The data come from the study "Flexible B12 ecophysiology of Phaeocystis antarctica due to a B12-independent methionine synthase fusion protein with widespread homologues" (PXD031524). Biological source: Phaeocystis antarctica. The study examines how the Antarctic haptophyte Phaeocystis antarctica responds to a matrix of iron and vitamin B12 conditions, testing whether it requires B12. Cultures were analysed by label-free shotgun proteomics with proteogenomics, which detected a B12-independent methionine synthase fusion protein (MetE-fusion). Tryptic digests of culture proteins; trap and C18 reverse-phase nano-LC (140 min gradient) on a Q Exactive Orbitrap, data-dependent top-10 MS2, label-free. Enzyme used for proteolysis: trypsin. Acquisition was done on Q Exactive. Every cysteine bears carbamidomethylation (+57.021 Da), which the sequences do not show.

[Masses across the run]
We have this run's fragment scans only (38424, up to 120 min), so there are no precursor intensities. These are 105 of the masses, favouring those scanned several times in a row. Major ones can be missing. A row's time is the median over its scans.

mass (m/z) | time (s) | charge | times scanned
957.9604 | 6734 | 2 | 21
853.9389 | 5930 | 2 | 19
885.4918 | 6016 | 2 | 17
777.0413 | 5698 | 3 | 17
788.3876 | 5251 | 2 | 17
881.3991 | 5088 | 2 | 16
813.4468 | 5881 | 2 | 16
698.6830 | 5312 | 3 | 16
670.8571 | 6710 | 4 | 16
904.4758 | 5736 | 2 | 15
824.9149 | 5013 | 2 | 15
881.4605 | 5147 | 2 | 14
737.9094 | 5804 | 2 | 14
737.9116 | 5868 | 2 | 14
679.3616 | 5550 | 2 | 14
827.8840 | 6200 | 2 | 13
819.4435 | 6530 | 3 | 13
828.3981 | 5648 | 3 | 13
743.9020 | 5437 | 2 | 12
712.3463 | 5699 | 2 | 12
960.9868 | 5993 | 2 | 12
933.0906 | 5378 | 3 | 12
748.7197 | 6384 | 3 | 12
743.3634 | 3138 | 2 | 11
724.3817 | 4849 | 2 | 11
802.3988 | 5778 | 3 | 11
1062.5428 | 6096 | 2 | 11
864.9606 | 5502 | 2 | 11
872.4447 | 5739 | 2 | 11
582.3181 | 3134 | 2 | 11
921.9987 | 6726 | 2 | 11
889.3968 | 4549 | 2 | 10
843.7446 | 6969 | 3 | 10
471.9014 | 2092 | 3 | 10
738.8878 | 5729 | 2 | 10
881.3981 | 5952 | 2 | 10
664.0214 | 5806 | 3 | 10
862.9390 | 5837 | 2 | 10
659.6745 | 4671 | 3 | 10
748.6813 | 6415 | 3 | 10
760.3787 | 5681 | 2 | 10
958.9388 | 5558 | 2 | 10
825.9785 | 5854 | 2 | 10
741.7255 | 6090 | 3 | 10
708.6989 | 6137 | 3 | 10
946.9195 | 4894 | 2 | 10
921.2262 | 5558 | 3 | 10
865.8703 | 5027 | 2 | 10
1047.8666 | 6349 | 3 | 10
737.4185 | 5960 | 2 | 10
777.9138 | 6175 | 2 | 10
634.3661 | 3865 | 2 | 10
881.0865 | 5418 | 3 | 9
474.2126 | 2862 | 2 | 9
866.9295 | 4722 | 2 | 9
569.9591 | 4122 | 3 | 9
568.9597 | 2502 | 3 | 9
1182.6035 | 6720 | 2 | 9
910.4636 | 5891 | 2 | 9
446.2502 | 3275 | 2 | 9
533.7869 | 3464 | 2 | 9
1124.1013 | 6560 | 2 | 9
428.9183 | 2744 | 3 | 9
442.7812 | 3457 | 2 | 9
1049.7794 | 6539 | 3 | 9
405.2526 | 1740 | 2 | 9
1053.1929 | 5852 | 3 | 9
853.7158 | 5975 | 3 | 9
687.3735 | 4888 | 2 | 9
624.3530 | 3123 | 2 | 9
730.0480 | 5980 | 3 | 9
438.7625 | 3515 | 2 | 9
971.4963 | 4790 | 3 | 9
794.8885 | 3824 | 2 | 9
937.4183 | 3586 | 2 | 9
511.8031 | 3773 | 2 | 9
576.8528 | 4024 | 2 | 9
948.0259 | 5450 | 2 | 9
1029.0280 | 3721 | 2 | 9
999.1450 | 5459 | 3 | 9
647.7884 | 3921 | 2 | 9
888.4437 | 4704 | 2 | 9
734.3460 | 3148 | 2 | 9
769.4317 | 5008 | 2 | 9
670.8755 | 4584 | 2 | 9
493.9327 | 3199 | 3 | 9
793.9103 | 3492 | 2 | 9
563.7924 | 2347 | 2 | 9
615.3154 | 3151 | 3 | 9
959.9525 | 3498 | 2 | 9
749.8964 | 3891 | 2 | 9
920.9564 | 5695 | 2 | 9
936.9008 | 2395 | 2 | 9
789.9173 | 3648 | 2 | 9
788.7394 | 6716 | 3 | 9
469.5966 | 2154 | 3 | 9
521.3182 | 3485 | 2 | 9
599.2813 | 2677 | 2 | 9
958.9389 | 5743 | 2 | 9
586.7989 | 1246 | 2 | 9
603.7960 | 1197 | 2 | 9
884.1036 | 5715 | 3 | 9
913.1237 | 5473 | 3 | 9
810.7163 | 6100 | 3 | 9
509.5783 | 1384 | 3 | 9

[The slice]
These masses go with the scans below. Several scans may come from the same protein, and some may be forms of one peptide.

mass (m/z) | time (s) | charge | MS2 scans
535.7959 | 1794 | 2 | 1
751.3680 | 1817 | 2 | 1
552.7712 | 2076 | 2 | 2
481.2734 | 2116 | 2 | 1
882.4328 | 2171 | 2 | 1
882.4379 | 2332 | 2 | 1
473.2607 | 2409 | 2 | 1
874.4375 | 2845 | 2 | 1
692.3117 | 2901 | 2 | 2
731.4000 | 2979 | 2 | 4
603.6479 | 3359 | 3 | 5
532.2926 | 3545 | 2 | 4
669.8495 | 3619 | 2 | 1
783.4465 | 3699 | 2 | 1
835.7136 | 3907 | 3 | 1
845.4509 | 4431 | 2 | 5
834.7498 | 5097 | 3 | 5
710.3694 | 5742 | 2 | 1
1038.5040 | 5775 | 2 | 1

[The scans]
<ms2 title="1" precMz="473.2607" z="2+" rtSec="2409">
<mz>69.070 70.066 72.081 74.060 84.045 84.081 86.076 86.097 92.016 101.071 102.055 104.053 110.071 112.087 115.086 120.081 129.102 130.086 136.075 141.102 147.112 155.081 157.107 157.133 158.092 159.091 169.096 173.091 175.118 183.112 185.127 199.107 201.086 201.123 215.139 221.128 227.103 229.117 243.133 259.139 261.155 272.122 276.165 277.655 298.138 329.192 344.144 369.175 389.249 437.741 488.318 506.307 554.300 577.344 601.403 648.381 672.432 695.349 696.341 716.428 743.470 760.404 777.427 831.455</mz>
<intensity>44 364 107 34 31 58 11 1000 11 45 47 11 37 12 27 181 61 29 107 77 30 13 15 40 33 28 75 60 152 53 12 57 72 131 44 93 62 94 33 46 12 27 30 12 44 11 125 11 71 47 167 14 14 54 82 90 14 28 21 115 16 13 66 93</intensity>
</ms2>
Leading candidate: APEAAFLAR
Posterior probability: 0.99
Alternatives: none found
Source protein: Beta'-coat protein (PANT1444_LOCUS18586, A0A7S0NDK6)
Explained peaks: {"70.066": "imm P", "84.045": "imm E-H2O", "86.097": "imm L/I", "102.055": "imm E", "112.087": "imm R-NH3", "120.081": "imm F", "141.102": "a2", "157.107": "y1-H2O", "157.133": "int LA-CO", "158.092": "y1-NH3", "169.096": "b2", "173.091": "int EA-CO", "175.118": "y1", "185.127": "int LA", "199.107": "int PE-CO", "201.086": "int EA", "227.103": "int PE", "272.122": "int EAA", "298.138": "b3", "369.175": "b4", "437.741": "y8++", "506.307": "y4", "577.344": "y5", "648.381": "y6", "777.427": "y7"}

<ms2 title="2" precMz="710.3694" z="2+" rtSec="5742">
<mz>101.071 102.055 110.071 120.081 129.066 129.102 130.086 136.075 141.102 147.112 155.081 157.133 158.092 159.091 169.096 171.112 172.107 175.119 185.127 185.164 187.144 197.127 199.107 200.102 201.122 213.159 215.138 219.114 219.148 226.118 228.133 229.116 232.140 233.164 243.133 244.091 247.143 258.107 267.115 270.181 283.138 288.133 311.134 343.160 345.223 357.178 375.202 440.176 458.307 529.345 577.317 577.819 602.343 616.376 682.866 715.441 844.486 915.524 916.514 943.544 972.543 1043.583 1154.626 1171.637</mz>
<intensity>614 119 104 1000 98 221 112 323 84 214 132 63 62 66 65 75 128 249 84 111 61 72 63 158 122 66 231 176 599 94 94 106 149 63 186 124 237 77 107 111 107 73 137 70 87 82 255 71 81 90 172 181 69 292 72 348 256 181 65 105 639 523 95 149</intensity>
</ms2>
Leading candidate: LESM[Oxidation]DILNDLLK
Posterior probability: 0.90
Alternatives: none found
Source protein: HEAT repeat-containing protein 1 (PANT1444_LOCUS11801, A0A7S0EU63)
Explained peaks: {"102.055": "imm E", "129.102": "y1-H2O", "130.086": "y1-NH3", "147.112": "y1", "215.138": "a2", "243.133": "b2", "602.343": "y5", "715.441": "y6", "943.544": "y8"}
Probably co-isolated: FVQAGAEVSALLGR (2+, m/z 709.39): y1 175.119, y2 232.140, b2 247.143, y3 345.223, b3 375.202, y4 458.307, y5 529.345, y6 616.376, y8 844.486, y9 915.524, y10 972.543, y11 1043.583, y12 1171.637

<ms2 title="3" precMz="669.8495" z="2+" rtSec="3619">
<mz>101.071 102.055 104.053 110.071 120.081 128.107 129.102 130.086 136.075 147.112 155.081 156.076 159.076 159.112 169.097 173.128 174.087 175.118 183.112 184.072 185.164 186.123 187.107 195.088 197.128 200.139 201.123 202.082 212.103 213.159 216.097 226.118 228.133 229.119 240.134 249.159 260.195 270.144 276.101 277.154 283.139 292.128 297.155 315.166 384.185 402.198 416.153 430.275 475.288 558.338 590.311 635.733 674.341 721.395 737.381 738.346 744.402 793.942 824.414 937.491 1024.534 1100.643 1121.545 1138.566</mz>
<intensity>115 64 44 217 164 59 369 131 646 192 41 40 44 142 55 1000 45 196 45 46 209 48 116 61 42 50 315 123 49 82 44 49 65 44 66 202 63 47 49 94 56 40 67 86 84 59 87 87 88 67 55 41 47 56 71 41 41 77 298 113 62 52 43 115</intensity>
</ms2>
Leading candidate: SINSLSFDNTLK
Posterior probability: 0.99
Alternatives: none found
Source protein: ATP synthase F0 subunit 8 (atp8, G9FIQ4)
Explained peaks: {"120.081": "imm F", "129.102": "y1-H2O", "130.086": "y1-NH3", "147.112": "y1", "173.128": "a2", "174.087": "int NS-CO", "183.112": "b2-H2O", "184.072": "int NS-H2O", "200.139": "int IN-CO", "201.123": "b2", "202.082": "int NS", "216.097": "int NT", "228.133": "int IN", "260.195": "y2", "297.155": "b3-H2O", "315.166": "b3", "384.185": "b4-H2O", "402.198": "b4", "475.288": "y4", "590.311": "y5", "737.381": "y6", "824.414": "y7", "937.491": "y8", "1024.534": "y9", "1121.545": "y10-NH3", "1138.566": "y10"}

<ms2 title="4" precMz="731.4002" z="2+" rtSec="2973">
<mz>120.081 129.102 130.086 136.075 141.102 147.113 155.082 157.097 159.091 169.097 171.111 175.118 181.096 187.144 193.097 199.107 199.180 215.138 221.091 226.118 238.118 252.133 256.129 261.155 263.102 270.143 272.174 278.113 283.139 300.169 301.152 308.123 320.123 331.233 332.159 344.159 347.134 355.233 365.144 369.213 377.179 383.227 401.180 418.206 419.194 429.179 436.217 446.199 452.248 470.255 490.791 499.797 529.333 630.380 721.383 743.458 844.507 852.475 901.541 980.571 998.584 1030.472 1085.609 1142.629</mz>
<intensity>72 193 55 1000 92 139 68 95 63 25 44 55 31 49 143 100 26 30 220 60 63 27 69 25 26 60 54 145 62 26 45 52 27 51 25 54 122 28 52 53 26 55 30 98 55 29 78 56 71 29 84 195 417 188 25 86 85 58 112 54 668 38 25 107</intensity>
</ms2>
Leading candidate: VGYGSPGTITPTALK
Posterior probability: 0.99
Alternatives: none found
Source protein: AMP-dependent synthetase/ligase domain-containing protein (PANT1444_LOCUS4087, A0A7S0E8W3)
Explained peaks: {"129.102": "a2", "130.086": "y1-NH3", "136.075": "imm Y", "147.113": "y1", "155.082": "int PG", "157.097": "b2", "171.111": "int TP-CO", "181.096": "int TP-H2O", "187.144": "int TI-CO", "193.097": "int GY-CO", "199.107": "int TP", "215.138": "int TI", "221.091": "int GY", "238.118": "int PGT-H2O", "252.133": "int PTA-H2O", "256.129": "int PGT", "270.143": "int PTA", "278.113": "int GYG", "308.123": "int YGS", "331.233": "y3", "365.144": "int GYGS", "369.213": "int PGTI", "377.179": "b4", "383.227": "int PTAL", "446.199": "b5-H2O", "490.791": "y10-H2O++", "499.797": "y10++", "529.333": "y5", "630.380": "y6", "743.458": "y7", "844.507": "y8", "901.541": "y9", "980.571": "y10-H2O", "998.584": "y10", "1085.609": "y11", "1142.629": "y12"}

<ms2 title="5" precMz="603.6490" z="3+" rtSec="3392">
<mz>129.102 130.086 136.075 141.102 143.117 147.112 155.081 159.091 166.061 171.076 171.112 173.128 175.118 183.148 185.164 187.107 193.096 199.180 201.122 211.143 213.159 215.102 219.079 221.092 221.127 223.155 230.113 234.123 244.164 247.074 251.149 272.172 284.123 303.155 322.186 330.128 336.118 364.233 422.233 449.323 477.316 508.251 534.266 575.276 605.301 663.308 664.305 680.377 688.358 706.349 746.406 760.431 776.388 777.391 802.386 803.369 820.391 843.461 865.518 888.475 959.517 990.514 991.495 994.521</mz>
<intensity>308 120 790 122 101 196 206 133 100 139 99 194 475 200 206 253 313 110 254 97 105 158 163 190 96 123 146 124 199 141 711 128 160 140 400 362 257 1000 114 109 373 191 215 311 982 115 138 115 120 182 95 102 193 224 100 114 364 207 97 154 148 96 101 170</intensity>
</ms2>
Leading candidate: LHLIPGETQNTPGFER
Posterior probability: 0.99
Alternatives: none found
Source protein: Uncharacterized protein (PANT1444_LOCUS14289, A0A7S0EXA9)
Explained peaks: {"175.118": "y1", "223.155": "a2", "251.149": "b2", "284.123": "int PGE", "303.155": "y5++", "364.233": "b3", "422.233": "b8-H2O++", "449.323": "a4", "477.316": "b4", "508.251": "y4", "605.301": "y5", "706.349": "y6", "760.431": "b7", "802.386": "y7-H2O", "803.369": "y7-NH3", "820.391": "y7", "843.461": "b8-H2O"}

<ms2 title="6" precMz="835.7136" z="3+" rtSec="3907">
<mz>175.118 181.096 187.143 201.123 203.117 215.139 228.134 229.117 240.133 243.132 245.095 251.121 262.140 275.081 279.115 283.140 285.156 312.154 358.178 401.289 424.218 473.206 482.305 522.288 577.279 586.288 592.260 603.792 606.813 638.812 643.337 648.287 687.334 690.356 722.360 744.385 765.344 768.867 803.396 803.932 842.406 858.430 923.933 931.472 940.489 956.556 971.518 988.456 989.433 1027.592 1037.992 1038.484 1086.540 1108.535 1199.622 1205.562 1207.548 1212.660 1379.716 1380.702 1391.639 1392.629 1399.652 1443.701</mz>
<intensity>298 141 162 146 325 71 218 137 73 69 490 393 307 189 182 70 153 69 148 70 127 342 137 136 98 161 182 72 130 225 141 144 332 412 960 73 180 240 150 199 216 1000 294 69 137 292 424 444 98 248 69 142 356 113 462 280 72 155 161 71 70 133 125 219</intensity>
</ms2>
Leading candidate: GVNCVEYFSGGDRPYLVSGADDK
Posterior probability: 0.90
Alternatives: none found
Source protein: Beta'-coat protein (PANT1444_LOCUS18586, A0A7S0NDK6)
Explained peaks: {"262.140": "y2", "592.260": "y6", "768.867": "y15++", "842.406": "y16++", "923.933": "y17++", "988.456": "y18++", "1037.992": "y19++"}

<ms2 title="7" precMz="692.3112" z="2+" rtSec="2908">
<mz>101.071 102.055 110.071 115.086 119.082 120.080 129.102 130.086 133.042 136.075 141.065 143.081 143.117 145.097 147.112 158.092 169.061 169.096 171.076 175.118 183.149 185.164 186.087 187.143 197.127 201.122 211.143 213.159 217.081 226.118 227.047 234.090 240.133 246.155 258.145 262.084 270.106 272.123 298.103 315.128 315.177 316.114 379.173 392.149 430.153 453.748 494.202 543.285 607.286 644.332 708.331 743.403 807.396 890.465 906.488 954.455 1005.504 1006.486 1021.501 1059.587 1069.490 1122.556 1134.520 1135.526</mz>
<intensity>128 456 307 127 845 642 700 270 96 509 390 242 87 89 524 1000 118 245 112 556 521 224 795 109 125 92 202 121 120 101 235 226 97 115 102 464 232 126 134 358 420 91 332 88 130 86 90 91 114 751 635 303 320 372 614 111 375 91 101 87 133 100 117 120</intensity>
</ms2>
Leading candidate: NAEDFVTIDGM[Oxidation]R
Posterior probability: 0.99
Alternatives: none found
Source protein: AMP-dependent synthetase/ligase domain-containing protein (PANT1444_LOCUS4087, A0A7S0E8W3)
Explained peaks: {"102.055": "imm E", "120.080": "imm F", "158.092": "a2", "169.061": "b2-NH3", "175.118": "y1", "186.087": "b2", "298.103": "b3-NH3", "315.128": "b3", "315.177": "y3-CH4SO", "316.114": "int AED", "379.173": "y3", "430.153": "b4", "494.202": "y4", "543.285": "y5-CH4SO", "607.286": "y5", "644.332": "y6-CH4SO", "708.331": "y6", "743.403": "y7-CH4SO", "807.396": "y7", "890.465": "y8-CH4SO", "954.455": "y8", "1069.490": "y9"}

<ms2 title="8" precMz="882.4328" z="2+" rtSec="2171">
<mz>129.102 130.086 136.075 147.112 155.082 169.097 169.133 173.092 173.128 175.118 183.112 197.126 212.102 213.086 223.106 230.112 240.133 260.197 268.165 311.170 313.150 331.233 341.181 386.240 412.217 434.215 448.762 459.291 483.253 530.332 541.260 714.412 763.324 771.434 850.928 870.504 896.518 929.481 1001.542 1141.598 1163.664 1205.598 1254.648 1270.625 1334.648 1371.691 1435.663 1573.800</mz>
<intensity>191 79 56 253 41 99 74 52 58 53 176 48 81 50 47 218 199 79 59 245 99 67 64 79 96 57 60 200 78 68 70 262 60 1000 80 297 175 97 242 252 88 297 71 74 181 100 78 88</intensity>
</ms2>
Leading candidate: VTQTEGM[Oxidation]MVGPSAGAAIK
Posterior probability: 0.99
Alternatives: none found
Source protein: Tryptophan synthase beta chain-like PALP domain-containing protein (PANT1444_LOCUS11588, A0A7S0EPT2)
Explained peaks: {"129.102": "y1-H2O", "130.086": "y1-NH3", "147.112": "y1", "155.082": "int GP", "173.128": "a2", "183.112": "b2-H2O", "212.102": "int TQ-H2O", "230.112": "int TQ", "260.197": "y2", "311.170": "b3-H2O", "313.150": "int GPSA", "331.233": "y3", "341.181": "int VGPS", "412.217": "b4-H2O", "459.291": "y5", "530.332": "y6", "541.260": "b5-H2O", "714.412": "y8", "763.324": "b7", "771.434": "y9", "870.504": "y10", "1001.542": "y11", "1141.598": "y13-CH4SO", "1205.598": "y13", "1334.648": "y14", "1371.691": "y15-CH4SO"}

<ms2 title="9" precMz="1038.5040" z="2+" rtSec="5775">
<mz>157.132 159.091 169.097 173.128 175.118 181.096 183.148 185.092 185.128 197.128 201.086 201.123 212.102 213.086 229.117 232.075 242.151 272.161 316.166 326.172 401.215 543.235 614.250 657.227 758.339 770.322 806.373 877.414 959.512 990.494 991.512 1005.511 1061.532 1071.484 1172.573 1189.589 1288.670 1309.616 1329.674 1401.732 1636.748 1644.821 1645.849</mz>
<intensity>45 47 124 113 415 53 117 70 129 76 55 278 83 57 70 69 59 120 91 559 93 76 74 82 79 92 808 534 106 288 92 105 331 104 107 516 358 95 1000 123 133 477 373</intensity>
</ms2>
Leading candidate: no reliable match

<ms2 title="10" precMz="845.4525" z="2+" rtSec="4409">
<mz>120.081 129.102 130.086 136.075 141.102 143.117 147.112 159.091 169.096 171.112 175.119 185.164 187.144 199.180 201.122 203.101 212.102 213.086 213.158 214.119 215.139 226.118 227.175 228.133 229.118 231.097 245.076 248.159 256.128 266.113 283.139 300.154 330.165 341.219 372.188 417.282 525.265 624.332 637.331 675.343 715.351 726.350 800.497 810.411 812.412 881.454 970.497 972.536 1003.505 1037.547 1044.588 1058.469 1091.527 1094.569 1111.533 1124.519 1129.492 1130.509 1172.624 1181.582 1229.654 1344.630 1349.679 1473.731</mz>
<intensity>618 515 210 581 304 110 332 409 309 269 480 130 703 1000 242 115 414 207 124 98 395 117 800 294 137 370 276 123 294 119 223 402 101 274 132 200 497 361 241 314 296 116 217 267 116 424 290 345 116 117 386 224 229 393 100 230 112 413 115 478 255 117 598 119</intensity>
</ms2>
Leading candidate: LLNPASGGVAWVNYTK
Posterior probability: 0.99
Alternatives: none found
Source protein: Tryptophan synthase beta chain-like PALP domain-containing protein (PANT1444_LOCUS11588, A0A7S0EPT2)
Explained peaks: {"129.102": "y1-H2O", "130.086": "y1-NH3", "136.075": "imm Y", "147.112": "y1", "159.091": "imm W", "199.180": "a2", "214.119": "int GGV", "227.175": "b2", "228.133": "int GVA", "248.159": "y2", "256.128": "int PAS", "283.139": "int NPA", "341.219": "b3", "525.265": "y4", "624.332": "y5", "675.343": "y13++", "810.411": "y6", "881.454": "y7", "1037.547": "y9", "1094.569": "y10", "1181.582": "y11", "1349.679": "y13"}

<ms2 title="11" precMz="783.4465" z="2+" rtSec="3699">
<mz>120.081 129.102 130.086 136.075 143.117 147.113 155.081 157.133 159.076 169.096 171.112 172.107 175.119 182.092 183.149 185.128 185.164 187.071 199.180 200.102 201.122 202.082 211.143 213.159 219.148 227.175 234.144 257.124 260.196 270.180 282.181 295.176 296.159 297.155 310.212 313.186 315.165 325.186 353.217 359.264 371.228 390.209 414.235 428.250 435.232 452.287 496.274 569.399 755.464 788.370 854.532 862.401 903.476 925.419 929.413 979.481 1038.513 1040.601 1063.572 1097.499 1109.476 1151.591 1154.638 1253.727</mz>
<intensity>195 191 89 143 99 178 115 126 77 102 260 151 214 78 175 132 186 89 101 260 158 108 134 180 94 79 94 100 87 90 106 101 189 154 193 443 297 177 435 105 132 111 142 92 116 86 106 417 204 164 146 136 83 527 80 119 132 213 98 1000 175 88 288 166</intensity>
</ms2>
Leading candidate: QALVNGEVGEPIVIK
Posterior probability: 0.99
Alternatives: none found
Source protein: GFO/IDH/MocA-like oxidoreductase domain-containing protein (PANT1444_LOCUS14755, A0A7S0EYW3)
Explained peaks: {"129.102": "y1-H2O", "130.086": "y1-NH3", "147.113": "y1", "172.107": "a2", "182.092": "b2-H2O", "200.102": "b2", "260.196": "y2", "295.176": "b3-H2O", "296.159": "b3-NH3", "310.212": "int PIV", "313.186": "b3", "359.264": "y3", "569.399": "y5", "755.464": "y7", "854.532": "y8", "979.481": "b10-H2O", "1040.601": "y10", "1154.638": "y11"}
Probably co-isolated: NSLVLIPSENYTSK (2+, m/z 782.91): b2 202.082, y2 234.144, b3 315.165, b4 414.235, y8 925.419, y9 1038.513, y10 1151.591

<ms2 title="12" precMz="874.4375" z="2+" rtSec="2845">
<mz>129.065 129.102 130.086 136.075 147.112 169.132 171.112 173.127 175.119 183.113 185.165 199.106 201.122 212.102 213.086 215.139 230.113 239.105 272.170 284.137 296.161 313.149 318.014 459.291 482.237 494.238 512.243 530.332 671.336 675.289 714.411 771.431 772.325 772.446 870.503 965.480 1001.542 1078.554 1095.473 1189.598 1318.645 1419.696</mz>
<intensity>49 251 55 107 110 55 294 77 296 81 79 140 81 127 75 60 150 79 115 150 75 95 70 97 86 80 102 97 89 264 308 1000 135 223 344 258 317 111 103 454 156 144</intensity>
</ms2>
Against scan 8, the neutral mass is about 15.99 Da lighter. Shared peaks include that scan's y1, y5, y6, y8, y9, y10 and y11. Moved by the same mass: that scan's y13 to 1189.598, y14 to 1318.645.
Leading candidate: VTQTEGMMVGPSAGAAIK
Posterior probability: 0.99
Alternatives: none found
Source protein: Tryptophan synthase beta chain-like PALP domain-containing protein (PANT1444_LOCUS11588, A0A7S0EPT2)
Explained peaks: {"129.065": "int AG", "129.102": "y1-H2O", "130.086": "y1-NH3", "147.112": "y1", "173.127": "a2", "183.113": "b2-H2O", "201.122": "b2", "212.102": "int TQ-H2O", "230.113": "int TQ", "313.149": "int GPSA", "459.291": "y5", "530.332": "y6", "714.411": "y8", "771.431": "y9", "870.503": "y10", "1001.542": "y11", "1189.598": "y13", "1318.645": "y14", "1419.696": "y15"}

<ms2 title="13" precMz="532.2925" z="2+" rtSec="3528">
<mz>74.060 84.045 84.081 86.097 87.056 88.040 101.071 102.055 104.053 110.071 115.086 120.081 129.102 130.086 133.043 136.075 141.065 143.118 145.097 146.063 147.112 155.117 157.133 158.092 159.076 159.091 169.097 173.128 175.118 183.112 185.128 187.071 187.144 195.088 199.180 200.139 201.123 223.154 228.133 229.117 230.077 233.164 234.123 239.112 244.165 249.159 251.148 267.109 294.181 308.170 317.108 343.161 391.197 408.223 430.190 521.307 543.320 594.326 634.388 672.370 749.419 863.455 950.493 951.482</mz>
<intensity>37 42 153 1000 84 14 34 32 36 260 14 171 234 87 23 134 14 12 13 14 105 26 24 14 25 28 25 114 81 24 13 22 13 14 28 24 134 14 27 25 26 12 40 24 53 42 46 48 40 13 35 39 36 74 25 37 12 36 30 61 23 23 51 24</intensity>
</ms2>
Leading candidate: LSNDLINFK
Posterior probability: 0.99
Alternatives: none found
Source protein: ATP synthase F0 subunit 8 (atp8, G9FIQ4)
Explained peaks: {"84.081": "imm K-NH3", "86.097": "imm L/I", "87.056": "imm N", "88.040": "imm D", "120.081": "imm F", "129.102": "y1-H2O", "130.086": "y1-NH3", "147.112": "y1", "173.128": "a2", "183.112": "b2-H2O", "200.139": "int IN-CO", "201.123": "b2", "228.133": "int IN", "229.117": "int DL", "230.077": "int ND", "294.181": "y2", "317.108": "int SND", "343.161": "int NDL", "391.197": "y3-NH3", "408.223": "y3", "430.190": "b4", "521.307": "y4", "634.388": "y5", "749.419": "y6", "863.455": "y7", "950.493": "y8"}

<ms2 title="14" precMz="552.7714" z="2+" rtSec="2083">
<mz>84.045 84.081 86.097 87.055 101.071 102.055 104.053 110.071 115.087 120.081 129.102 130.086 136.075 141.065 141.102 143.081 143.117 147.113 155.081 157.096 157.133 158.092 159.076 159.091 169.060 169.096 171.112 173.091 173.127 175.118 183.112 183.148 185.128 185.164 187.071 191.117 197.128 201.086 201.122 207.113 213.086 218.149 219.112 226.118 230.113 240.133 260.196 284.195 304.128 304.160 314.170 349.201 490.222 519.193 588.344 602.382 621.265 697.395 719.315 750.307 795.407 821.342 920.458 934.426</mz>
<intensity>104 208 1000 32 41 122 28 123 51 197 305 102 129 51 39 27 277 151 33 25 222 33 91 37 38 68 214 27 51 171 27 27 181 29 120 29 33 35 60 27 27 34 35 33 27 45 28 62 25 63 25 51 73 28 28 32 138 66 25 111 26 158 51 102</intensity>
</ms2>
Leading candidate: AVLAEMGEER
Posterior probability: 0.99
Alternatives: none found
Source protein: Uncharacterized protein (PANT1444_LOCUS14289, A0A7S0EXA9)
Explained peaks: {"84.045": "imm E-H2O", "86.097": "imm L/I", "102.055": "imm E", "104.053": "imm M", "143.117": "a2", "157.133": "int LA-CO", "158.092": "y1-NH3", "159.076": "int GE-CO", "169.060": "int GE-H2O", "171.112": "b2", "173.091": "int AE-CO", "175.118": "y1", "185.128": "int LA", "187.071": "int GE", "201.086": "int AE", "284.195": "b3", "304.160": "y2", "314.170": "int LAE", "490.222": "y4", "621.265": "y5", "750.307": "y6", "821.342": "y7", "934.426": "y8"}

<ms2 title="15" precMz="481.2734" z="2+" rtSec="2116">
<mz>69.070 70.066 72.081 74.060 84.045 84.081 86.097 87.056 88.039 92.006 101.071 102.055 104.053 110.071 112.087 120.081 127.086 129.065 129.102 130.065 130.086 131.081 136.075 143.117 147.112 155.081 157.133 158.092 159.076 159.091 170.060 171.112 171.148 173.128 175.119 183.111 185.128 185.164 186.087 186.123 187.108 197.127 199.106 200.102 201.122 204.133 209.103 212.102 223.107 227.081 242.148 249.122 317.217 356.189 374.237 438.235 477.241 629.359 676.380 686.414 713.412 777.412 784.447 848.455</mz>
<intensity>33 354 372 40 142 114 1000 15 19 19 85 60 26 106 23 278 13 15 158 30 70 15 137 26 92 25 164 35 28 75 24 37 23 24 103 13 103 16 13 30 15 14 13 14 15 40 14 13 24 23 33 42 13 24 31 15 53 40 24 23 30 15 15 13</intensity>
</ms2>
Leading candidate: IALQM[Oxidation]IEK
Posterior probability: 0.90
Alternatives: none found
Source protein: Tryptophan synthase beta chain-like PALP domain-containing protein (PANT1444_LOCUS11588, A0A7S0EPT2)
Explained peaks: {"84.045": "imm E-H2O", "84.081": "imm K-NH3", "86.097": "imm L/I", "101.071": "imm Q", "102.055": "imm E", "104.053": "imm M", "129.102": "y1-H2O", "130.086": "y1-NH3", "147.112": "y1", "157.133": "a2", "185.128": "b2", "777.412": "y6", "848.455": "y7"}

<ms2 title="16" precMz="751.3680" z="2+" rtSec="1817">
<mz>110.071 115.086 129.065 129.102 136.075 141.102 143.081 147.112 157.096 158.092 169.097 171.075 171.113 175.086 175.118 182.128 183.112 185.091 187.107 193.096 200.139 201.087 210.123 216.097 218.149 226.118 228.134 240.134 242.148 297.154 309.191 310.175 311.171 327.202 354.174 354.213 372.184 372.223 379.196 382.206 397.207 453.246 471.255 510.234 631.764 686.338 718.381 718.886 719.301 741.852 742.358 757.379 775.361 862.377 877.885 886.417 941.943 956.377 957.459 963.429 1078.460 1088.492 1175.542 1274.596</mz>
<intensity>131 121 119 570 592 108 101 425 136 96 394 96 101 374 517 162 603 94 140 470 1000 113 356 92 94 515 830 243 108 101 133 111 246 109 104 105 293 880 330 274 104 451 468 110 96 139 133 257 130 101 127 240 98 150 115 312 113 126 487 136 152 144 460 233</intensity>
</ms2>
Leading candidate: QVVSMAEAGGAEPQK
Posterior probability: 0.99
Alternatives: none found
Source protein: Uncharacterized protein (PANT1444_LOCUS21598, A0A7S0I5Z1)
Explained peaks: {"129.102": "y1-H2O", "147.112": "y1", "200.139": "a2", "210.123": "b2-H2O", "228.134": "b2", "309.191": "b3-H2O", "310.175": "b3-NH3", "327.202": "b3", "354.213": "y3-H2O", "372.223": "y3", "379.196": "y8++", "397.207": "b4-NH3", "686.338": "y7", "742.358": "precursor-H2O++", "757.379": "y8", "886.417": "y9", "957.459": "y10", "1088.492": "y11", "1175.542": "y12", "1274.596": "y13"}

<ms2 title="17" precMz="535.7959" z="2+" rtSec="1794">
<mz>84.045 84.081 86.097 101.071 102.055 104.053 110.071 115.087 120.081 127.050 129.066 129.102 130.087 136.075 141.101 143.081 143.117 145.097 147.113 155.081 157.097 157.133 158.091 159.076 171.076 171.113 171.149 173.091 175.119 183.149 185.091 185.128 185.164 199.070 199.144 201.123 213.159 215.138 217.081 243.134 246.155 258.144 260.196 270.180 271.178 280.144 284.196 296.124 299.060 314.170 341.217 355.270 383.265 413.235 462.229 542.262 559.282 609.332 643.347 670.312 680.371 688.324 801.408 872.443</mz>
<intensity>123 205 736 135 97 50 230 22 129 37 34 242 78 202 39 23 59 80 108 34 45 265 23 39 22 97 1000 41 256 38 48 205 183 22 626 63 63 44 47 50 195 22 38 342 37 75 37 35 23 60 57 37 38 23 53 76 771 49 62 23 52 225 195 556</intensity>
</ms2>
Leading candidate: VVALEPSEAR
Posterior probability: 0.99
Alternatives: none found
Source protein: Tryptophan synthase beta chain-like PALP domain-containing protein (PANT1444_LOCUS11588, A0A7S0EPT2)
Explained peaks: {"84.045": "imm E-H2O", "86.097": "imm L/I", "102.055": "imm E", "143.117": "int VA-CO", "157.097": "int PS-CO", "157.133": "int AL-CO", "158.091": "y1-NH3", "171.113": "int VA", "171.149": "a2", "175.119": "y1", "185.091": "int PS", "185.128": "int AL", "199.070": "int SE-H2O", "199.144": "b2", "215.138": "int LE-CO", "217.081": "int SE", "243.134": "int LE", "246.155": "y2", "270.180": "b3", "280.144": "y5++", "284.196": "int VAL", "314.170": "int ALE", "355.270": "a4", "383.265": "b4", "413.235": "int VALE", "462.229": "y4", "559.282": "y5", "670.312": "y6-H2O", "688.324": "y6", "801.408": "y7", "872.443": "y8"}

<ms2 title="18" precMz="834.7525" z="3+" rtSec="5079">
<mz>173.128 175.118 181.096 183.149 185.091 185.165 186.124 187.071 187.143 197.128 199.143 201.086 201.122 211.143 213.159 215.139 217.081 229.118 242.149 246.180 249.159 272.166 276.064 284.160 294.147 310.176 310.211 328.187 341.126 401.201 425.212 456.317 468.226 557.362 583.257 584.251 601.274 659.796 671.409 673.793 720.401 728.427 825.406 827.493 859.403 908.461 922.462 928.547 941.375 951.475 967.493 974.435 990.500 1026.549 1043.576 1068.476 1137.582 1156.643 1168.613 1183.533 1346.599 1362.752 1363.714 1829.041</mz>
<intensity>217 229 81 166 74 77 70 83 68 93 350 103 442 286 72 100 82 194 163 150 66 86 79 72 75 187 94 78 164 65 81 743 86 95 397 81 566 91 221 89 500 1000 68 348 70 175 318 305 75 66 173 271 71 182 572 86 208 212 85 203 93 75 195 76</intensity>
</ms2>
Leading candidate: GGKPTCPPLCDYLDTVGNTPLVK
Posterior probability: 0.99
Alternatives: none found
Source protein: Tryptophan synthase beta chain-like PALP domain-containing protein (PANT1444_LOCUS11588, A0A7S0EPT2)
Explained peaks: {"173.128": "int TV-CO", "183.149": "int PL-CO", "185.165": "int LV-CO", "186.124": "int GK", "201.122": "int TV", "211.143": "int PL", "213.159": "int LV", "217.081": "int DT", "229.118": "int LD", "246.180": "y2", "276.064": "int CD", "310.211": "int PLV", "456.317": "y4", "468.226": "int CPPL", "557.362": "y5", "583.257": "b6-H2O", "584.251": "b6-NH3", "601.274": "b6", "671.409": "y6", "673.793": "b12++", "728.427": "y7", "827.493": "y8", "908.461": "b9", "928.547": "y9", "951.475": "y17++", "1026.549": "y10-NH3", "1043.576": "y10", "1068.476": "b10", "1156.643": "y11", "1183.533": "b11", "1346.599": "b12"}

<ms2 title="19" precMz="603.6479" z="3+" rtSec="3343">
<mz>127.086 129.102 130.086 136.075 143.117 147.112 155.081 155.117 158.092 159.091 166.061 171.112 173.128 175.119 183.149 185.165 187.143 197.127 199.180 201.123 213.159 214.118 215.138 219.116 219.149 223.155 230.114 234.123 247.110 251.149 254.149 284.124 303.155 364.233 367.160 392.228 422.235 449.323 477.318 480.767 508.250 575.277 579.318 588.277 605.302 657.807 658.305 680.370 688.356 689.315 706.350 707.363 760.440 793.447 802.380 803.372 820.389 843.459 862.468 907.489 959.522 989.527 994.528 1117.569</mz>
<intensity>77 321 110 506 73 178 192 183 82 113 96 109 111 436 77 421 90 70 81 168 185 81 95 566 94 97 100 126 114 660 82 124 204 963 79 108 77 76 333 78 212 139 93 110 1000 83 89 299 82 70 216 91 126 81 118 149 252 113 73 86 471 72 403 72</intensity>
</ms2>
The same precursor as scan 5. Shared peaks include that scan's b4, b7, y1, y4, y5, y5++, y6 and y7.
Leading candidate: LHLIPGETQNTPGFER
Posterior probability: 0.99
Alternatives: none found
Source protein: Uncharacterized protein (PANT1444_LOCUS14289, A0A7S0EXA9)
Explained peaks: {"127.086": "int PG-CO", "155.081": "int PG", "158.092": "y1-NH3", "175.119": "y1", "223.155": "a2", "230.114": "int TQ", "251.149": "b2", "284.124": "int PGE", "303.155": "y5++", "364.233": "b3", "422.235": "b8-H2O++", "449.323": "a4", "477.318": "b4", "508.250": "y4", "588.277": "y5-NH3", "605.302": "y5", "657.807": "y12-H2O++", "658.305": "y12-H2O++ isotope", "706.350": "y6", "760.440": "b7", "802.380": "y7-H2O", "803.372": "y7-NH3", "820.389": "y7"}

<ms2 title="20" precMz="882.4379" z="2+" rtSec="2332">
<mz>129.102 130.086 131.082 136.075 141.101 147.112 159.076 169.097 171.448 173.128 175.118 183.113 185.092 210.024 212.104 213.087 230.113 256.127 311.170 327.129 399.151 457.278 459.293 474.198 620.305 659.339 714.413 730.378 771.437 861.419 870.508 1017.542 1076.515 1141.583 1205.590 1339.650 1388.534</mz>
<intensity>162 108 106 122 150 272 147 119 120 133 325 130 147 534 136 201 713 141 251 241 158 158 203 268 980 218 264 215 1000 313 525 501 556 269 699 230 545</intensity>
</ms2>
The same precursor as scan 8, but 3 min later. A modification may sit on another residue here, which would move the fragments between the two sites. Shared peaks include that scan's y1, y5, y8, y9, y10 and y13.
Leading candidate: VTQTEGMM[Oxidation]VGPSAGAAIK
Posterior probability: 0.85
Alternatives: none found
Source protein: Tryptophan synthase beta chain-like PALP domain-containing protein (PANT1444_LOCUS11588, A0A7S0EPT2)
Explained peaks: {"129.102": "y1-H2O", "130.086": "y1-NH3", "147.112": "y1", "173.128": "a2", "183.113": "b2-H2O", "256.127": "int PSA", "311.170": "b3-H2O", "459.293": "y5", "714.413": "y8", "771.437": "y9", "870.508": "y10", "1017.542": "y11", "1205.590": "y13"}

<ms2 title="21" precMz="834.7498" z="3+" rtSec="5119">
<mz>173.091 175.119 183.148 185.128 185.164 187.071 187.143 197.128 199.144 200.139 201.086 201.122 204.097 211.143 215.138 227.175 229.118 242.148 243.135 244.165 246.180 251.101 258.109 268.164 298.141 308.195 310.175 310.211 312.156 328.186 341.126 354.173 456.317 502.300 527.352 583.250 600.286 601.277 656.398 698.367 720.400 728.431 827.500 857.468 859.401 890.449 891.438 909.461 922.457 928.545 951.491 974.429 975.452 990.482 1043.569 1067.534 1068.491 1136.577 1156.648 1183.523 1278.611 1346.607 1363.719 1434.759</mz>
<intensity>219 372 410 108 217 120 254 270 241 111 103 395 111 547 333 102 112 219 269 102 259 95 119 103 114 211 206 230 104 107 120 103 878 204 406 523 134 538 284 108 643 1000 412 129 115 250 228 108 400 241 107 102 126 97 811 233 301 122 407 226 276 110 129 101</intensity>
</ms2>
The same precursor as scan 18. The peaks in common include scan 18's y2, y4, y7, y8, y9, y10, y11 and y17++.
Leading candidate: GGKPTCPPLCDYLDTVGNTPLVK
Posterior probability: 0.90
Alternatives: none found
Source protein: Tryptophan synthase beta chain-like PALP domain-containing protein (PANT1444_LOCUS11588, A0A7S0EPT2)
Explained peaks: {"246.180": "y2", "308.195": "int PPL", "310.211": "int PLV", "456.317": "y4", "583.250": "b11-H2O++", "601.277": "b6", "728.431": "y7", "827.500": "y8", "890.449": "b9-H2O", "891.438": "b9-NH3", "928.545": "y9", "951.491": "y17++", "1043.569": "y10", "1068.491": "b10", "1156.648": "y11", "1183.523": "b11", "1346.607": "b12", "1434.759": "y13"}

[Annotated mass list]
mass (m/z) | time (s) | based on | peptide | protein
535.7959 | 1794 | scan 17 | VVALEPSEAR | Tryptophan synthase beta chain-like PALP domain-containing protein (A0A7S0EPT2)
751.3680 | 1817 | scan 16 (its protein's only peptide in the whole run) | QVVSMAEAGGAEPQK | Uncharacterized protein (A0A7S0I5Z1) (rests on one peptide)
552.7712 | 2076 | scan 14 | AVLAEMGEER | Uncharacterized protein (A0A7S0EXA9)
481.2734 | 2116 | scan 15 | IALQM[Oxidation]IEK | Tryptophan synthase beta chain-like PALP domain-containing protein (A0A7S0EPT2)
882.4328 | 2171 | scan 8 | VTQTEGM[Oxidation]MVGPSAGAAIK | Tryptophan synthase beta chain-like PALP domain-containing protein (A0A7S0EPT2)
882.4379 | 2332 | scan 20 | VTQTEGMM[Oxidation]VGPSAGAAIK | Tryptophan synthase beta chain-like PALP domain-containing protein (A0A7S0EPT2)
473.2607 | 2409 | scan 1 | APEAAFLAR | Beta'-coat protein (A0A7S0NDK6)
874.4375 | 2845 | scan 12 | VTQTEGMMVGPSAGAAIK | Tryptophan synthase beta chain-like PALP domain-containing protein (A0A7S0EPT2)
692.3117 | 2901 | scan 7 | NAEDFVTIDGM[Oxidation]R | AMP-dependent synthetase/ligase domain-containing protein (A0A7S0E8W3)
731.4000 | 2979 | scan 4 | VGYGSPGTITPTALK | AMP-dependent synthetase/ligase domain-containing protein (A0A7S0E8W3)
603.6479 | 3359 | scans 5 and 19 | LHLIPGETQNTPGFER | Uncharacterized protein (A0A7S0EXA9)
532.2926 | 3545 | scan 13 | LSNDLINFK | atp8
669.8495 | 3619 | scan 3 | SINSLSFDNTLK | atp8
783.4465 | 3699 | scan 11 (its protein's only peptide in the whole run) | QALVNGEVGEPIVIK | GFO/IDH/MocA-like oxidoreductase domain-containing protein (A0A7S0EYW3) (rests on one peptide)
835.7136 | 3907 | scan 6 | GVNCVEYFSGGDRPYLVSGADDK | Beta'-coat protein (A0A7S0NDK6)
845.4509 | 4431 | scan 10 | LLNPASGGVAWVNYTK | Tryptophan synthase beta chain-like PALP domain-containing protein (A0A7S0EPT2)
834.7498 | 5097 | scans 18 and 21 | GGKPTCPPLCDYLDTVGNTPLVK | Tryptophan synthase beta chain-like PALP domain-containing protein (A0A7S0EPT2)
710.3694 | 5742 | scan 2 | LESM[Oxidation]DILNDLLK | HEAT repeat-containing protein 1 (A0A7S0EU63)
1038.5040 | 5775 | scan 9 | unlabelled | -

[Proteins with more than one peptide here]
- Scans 1 and 6: 2 peptides of Beta'-coat protein (PANT1444_LOCUS18586, A0A7S0NDK6). These scans cover residues 187-209 and 751-759 of its 1111 residues.
- Scans 3 and 13: 2 peptides of ATP synthase F0 subunit 8 (atp8, G9FIQ4). These scans cover residues 94-105 and 113-121 of its 132 residues.
- Scans 4 and 7: 2 peptides of AMP-dependent synthetase/ligase domain-containing protein (PANT1444_LOCUS4087, A0A7S0E8W3). These scans cover residues 315-329 and 532-543 of its 574 residues.
- Scans 5, 14 and 19: 2 peptides of Uncharacterized protein (PANT1444_LOCUS14289, A0A7S0EXA9). These scans cover residues 131-146 and 161-170 of its 180 residues.
- Scans 8, 10, 12, 15, 17, 18, 20 and 21: 5 peptides of Tryptophan synthase beta chain-like PALP domain-containing protein (PANT1444_LOCUS11588, A0A7S0EPT2). These scans cover residues 49-71, 102-109, 172-187, 255-264 and 324-341 of its 406 residues.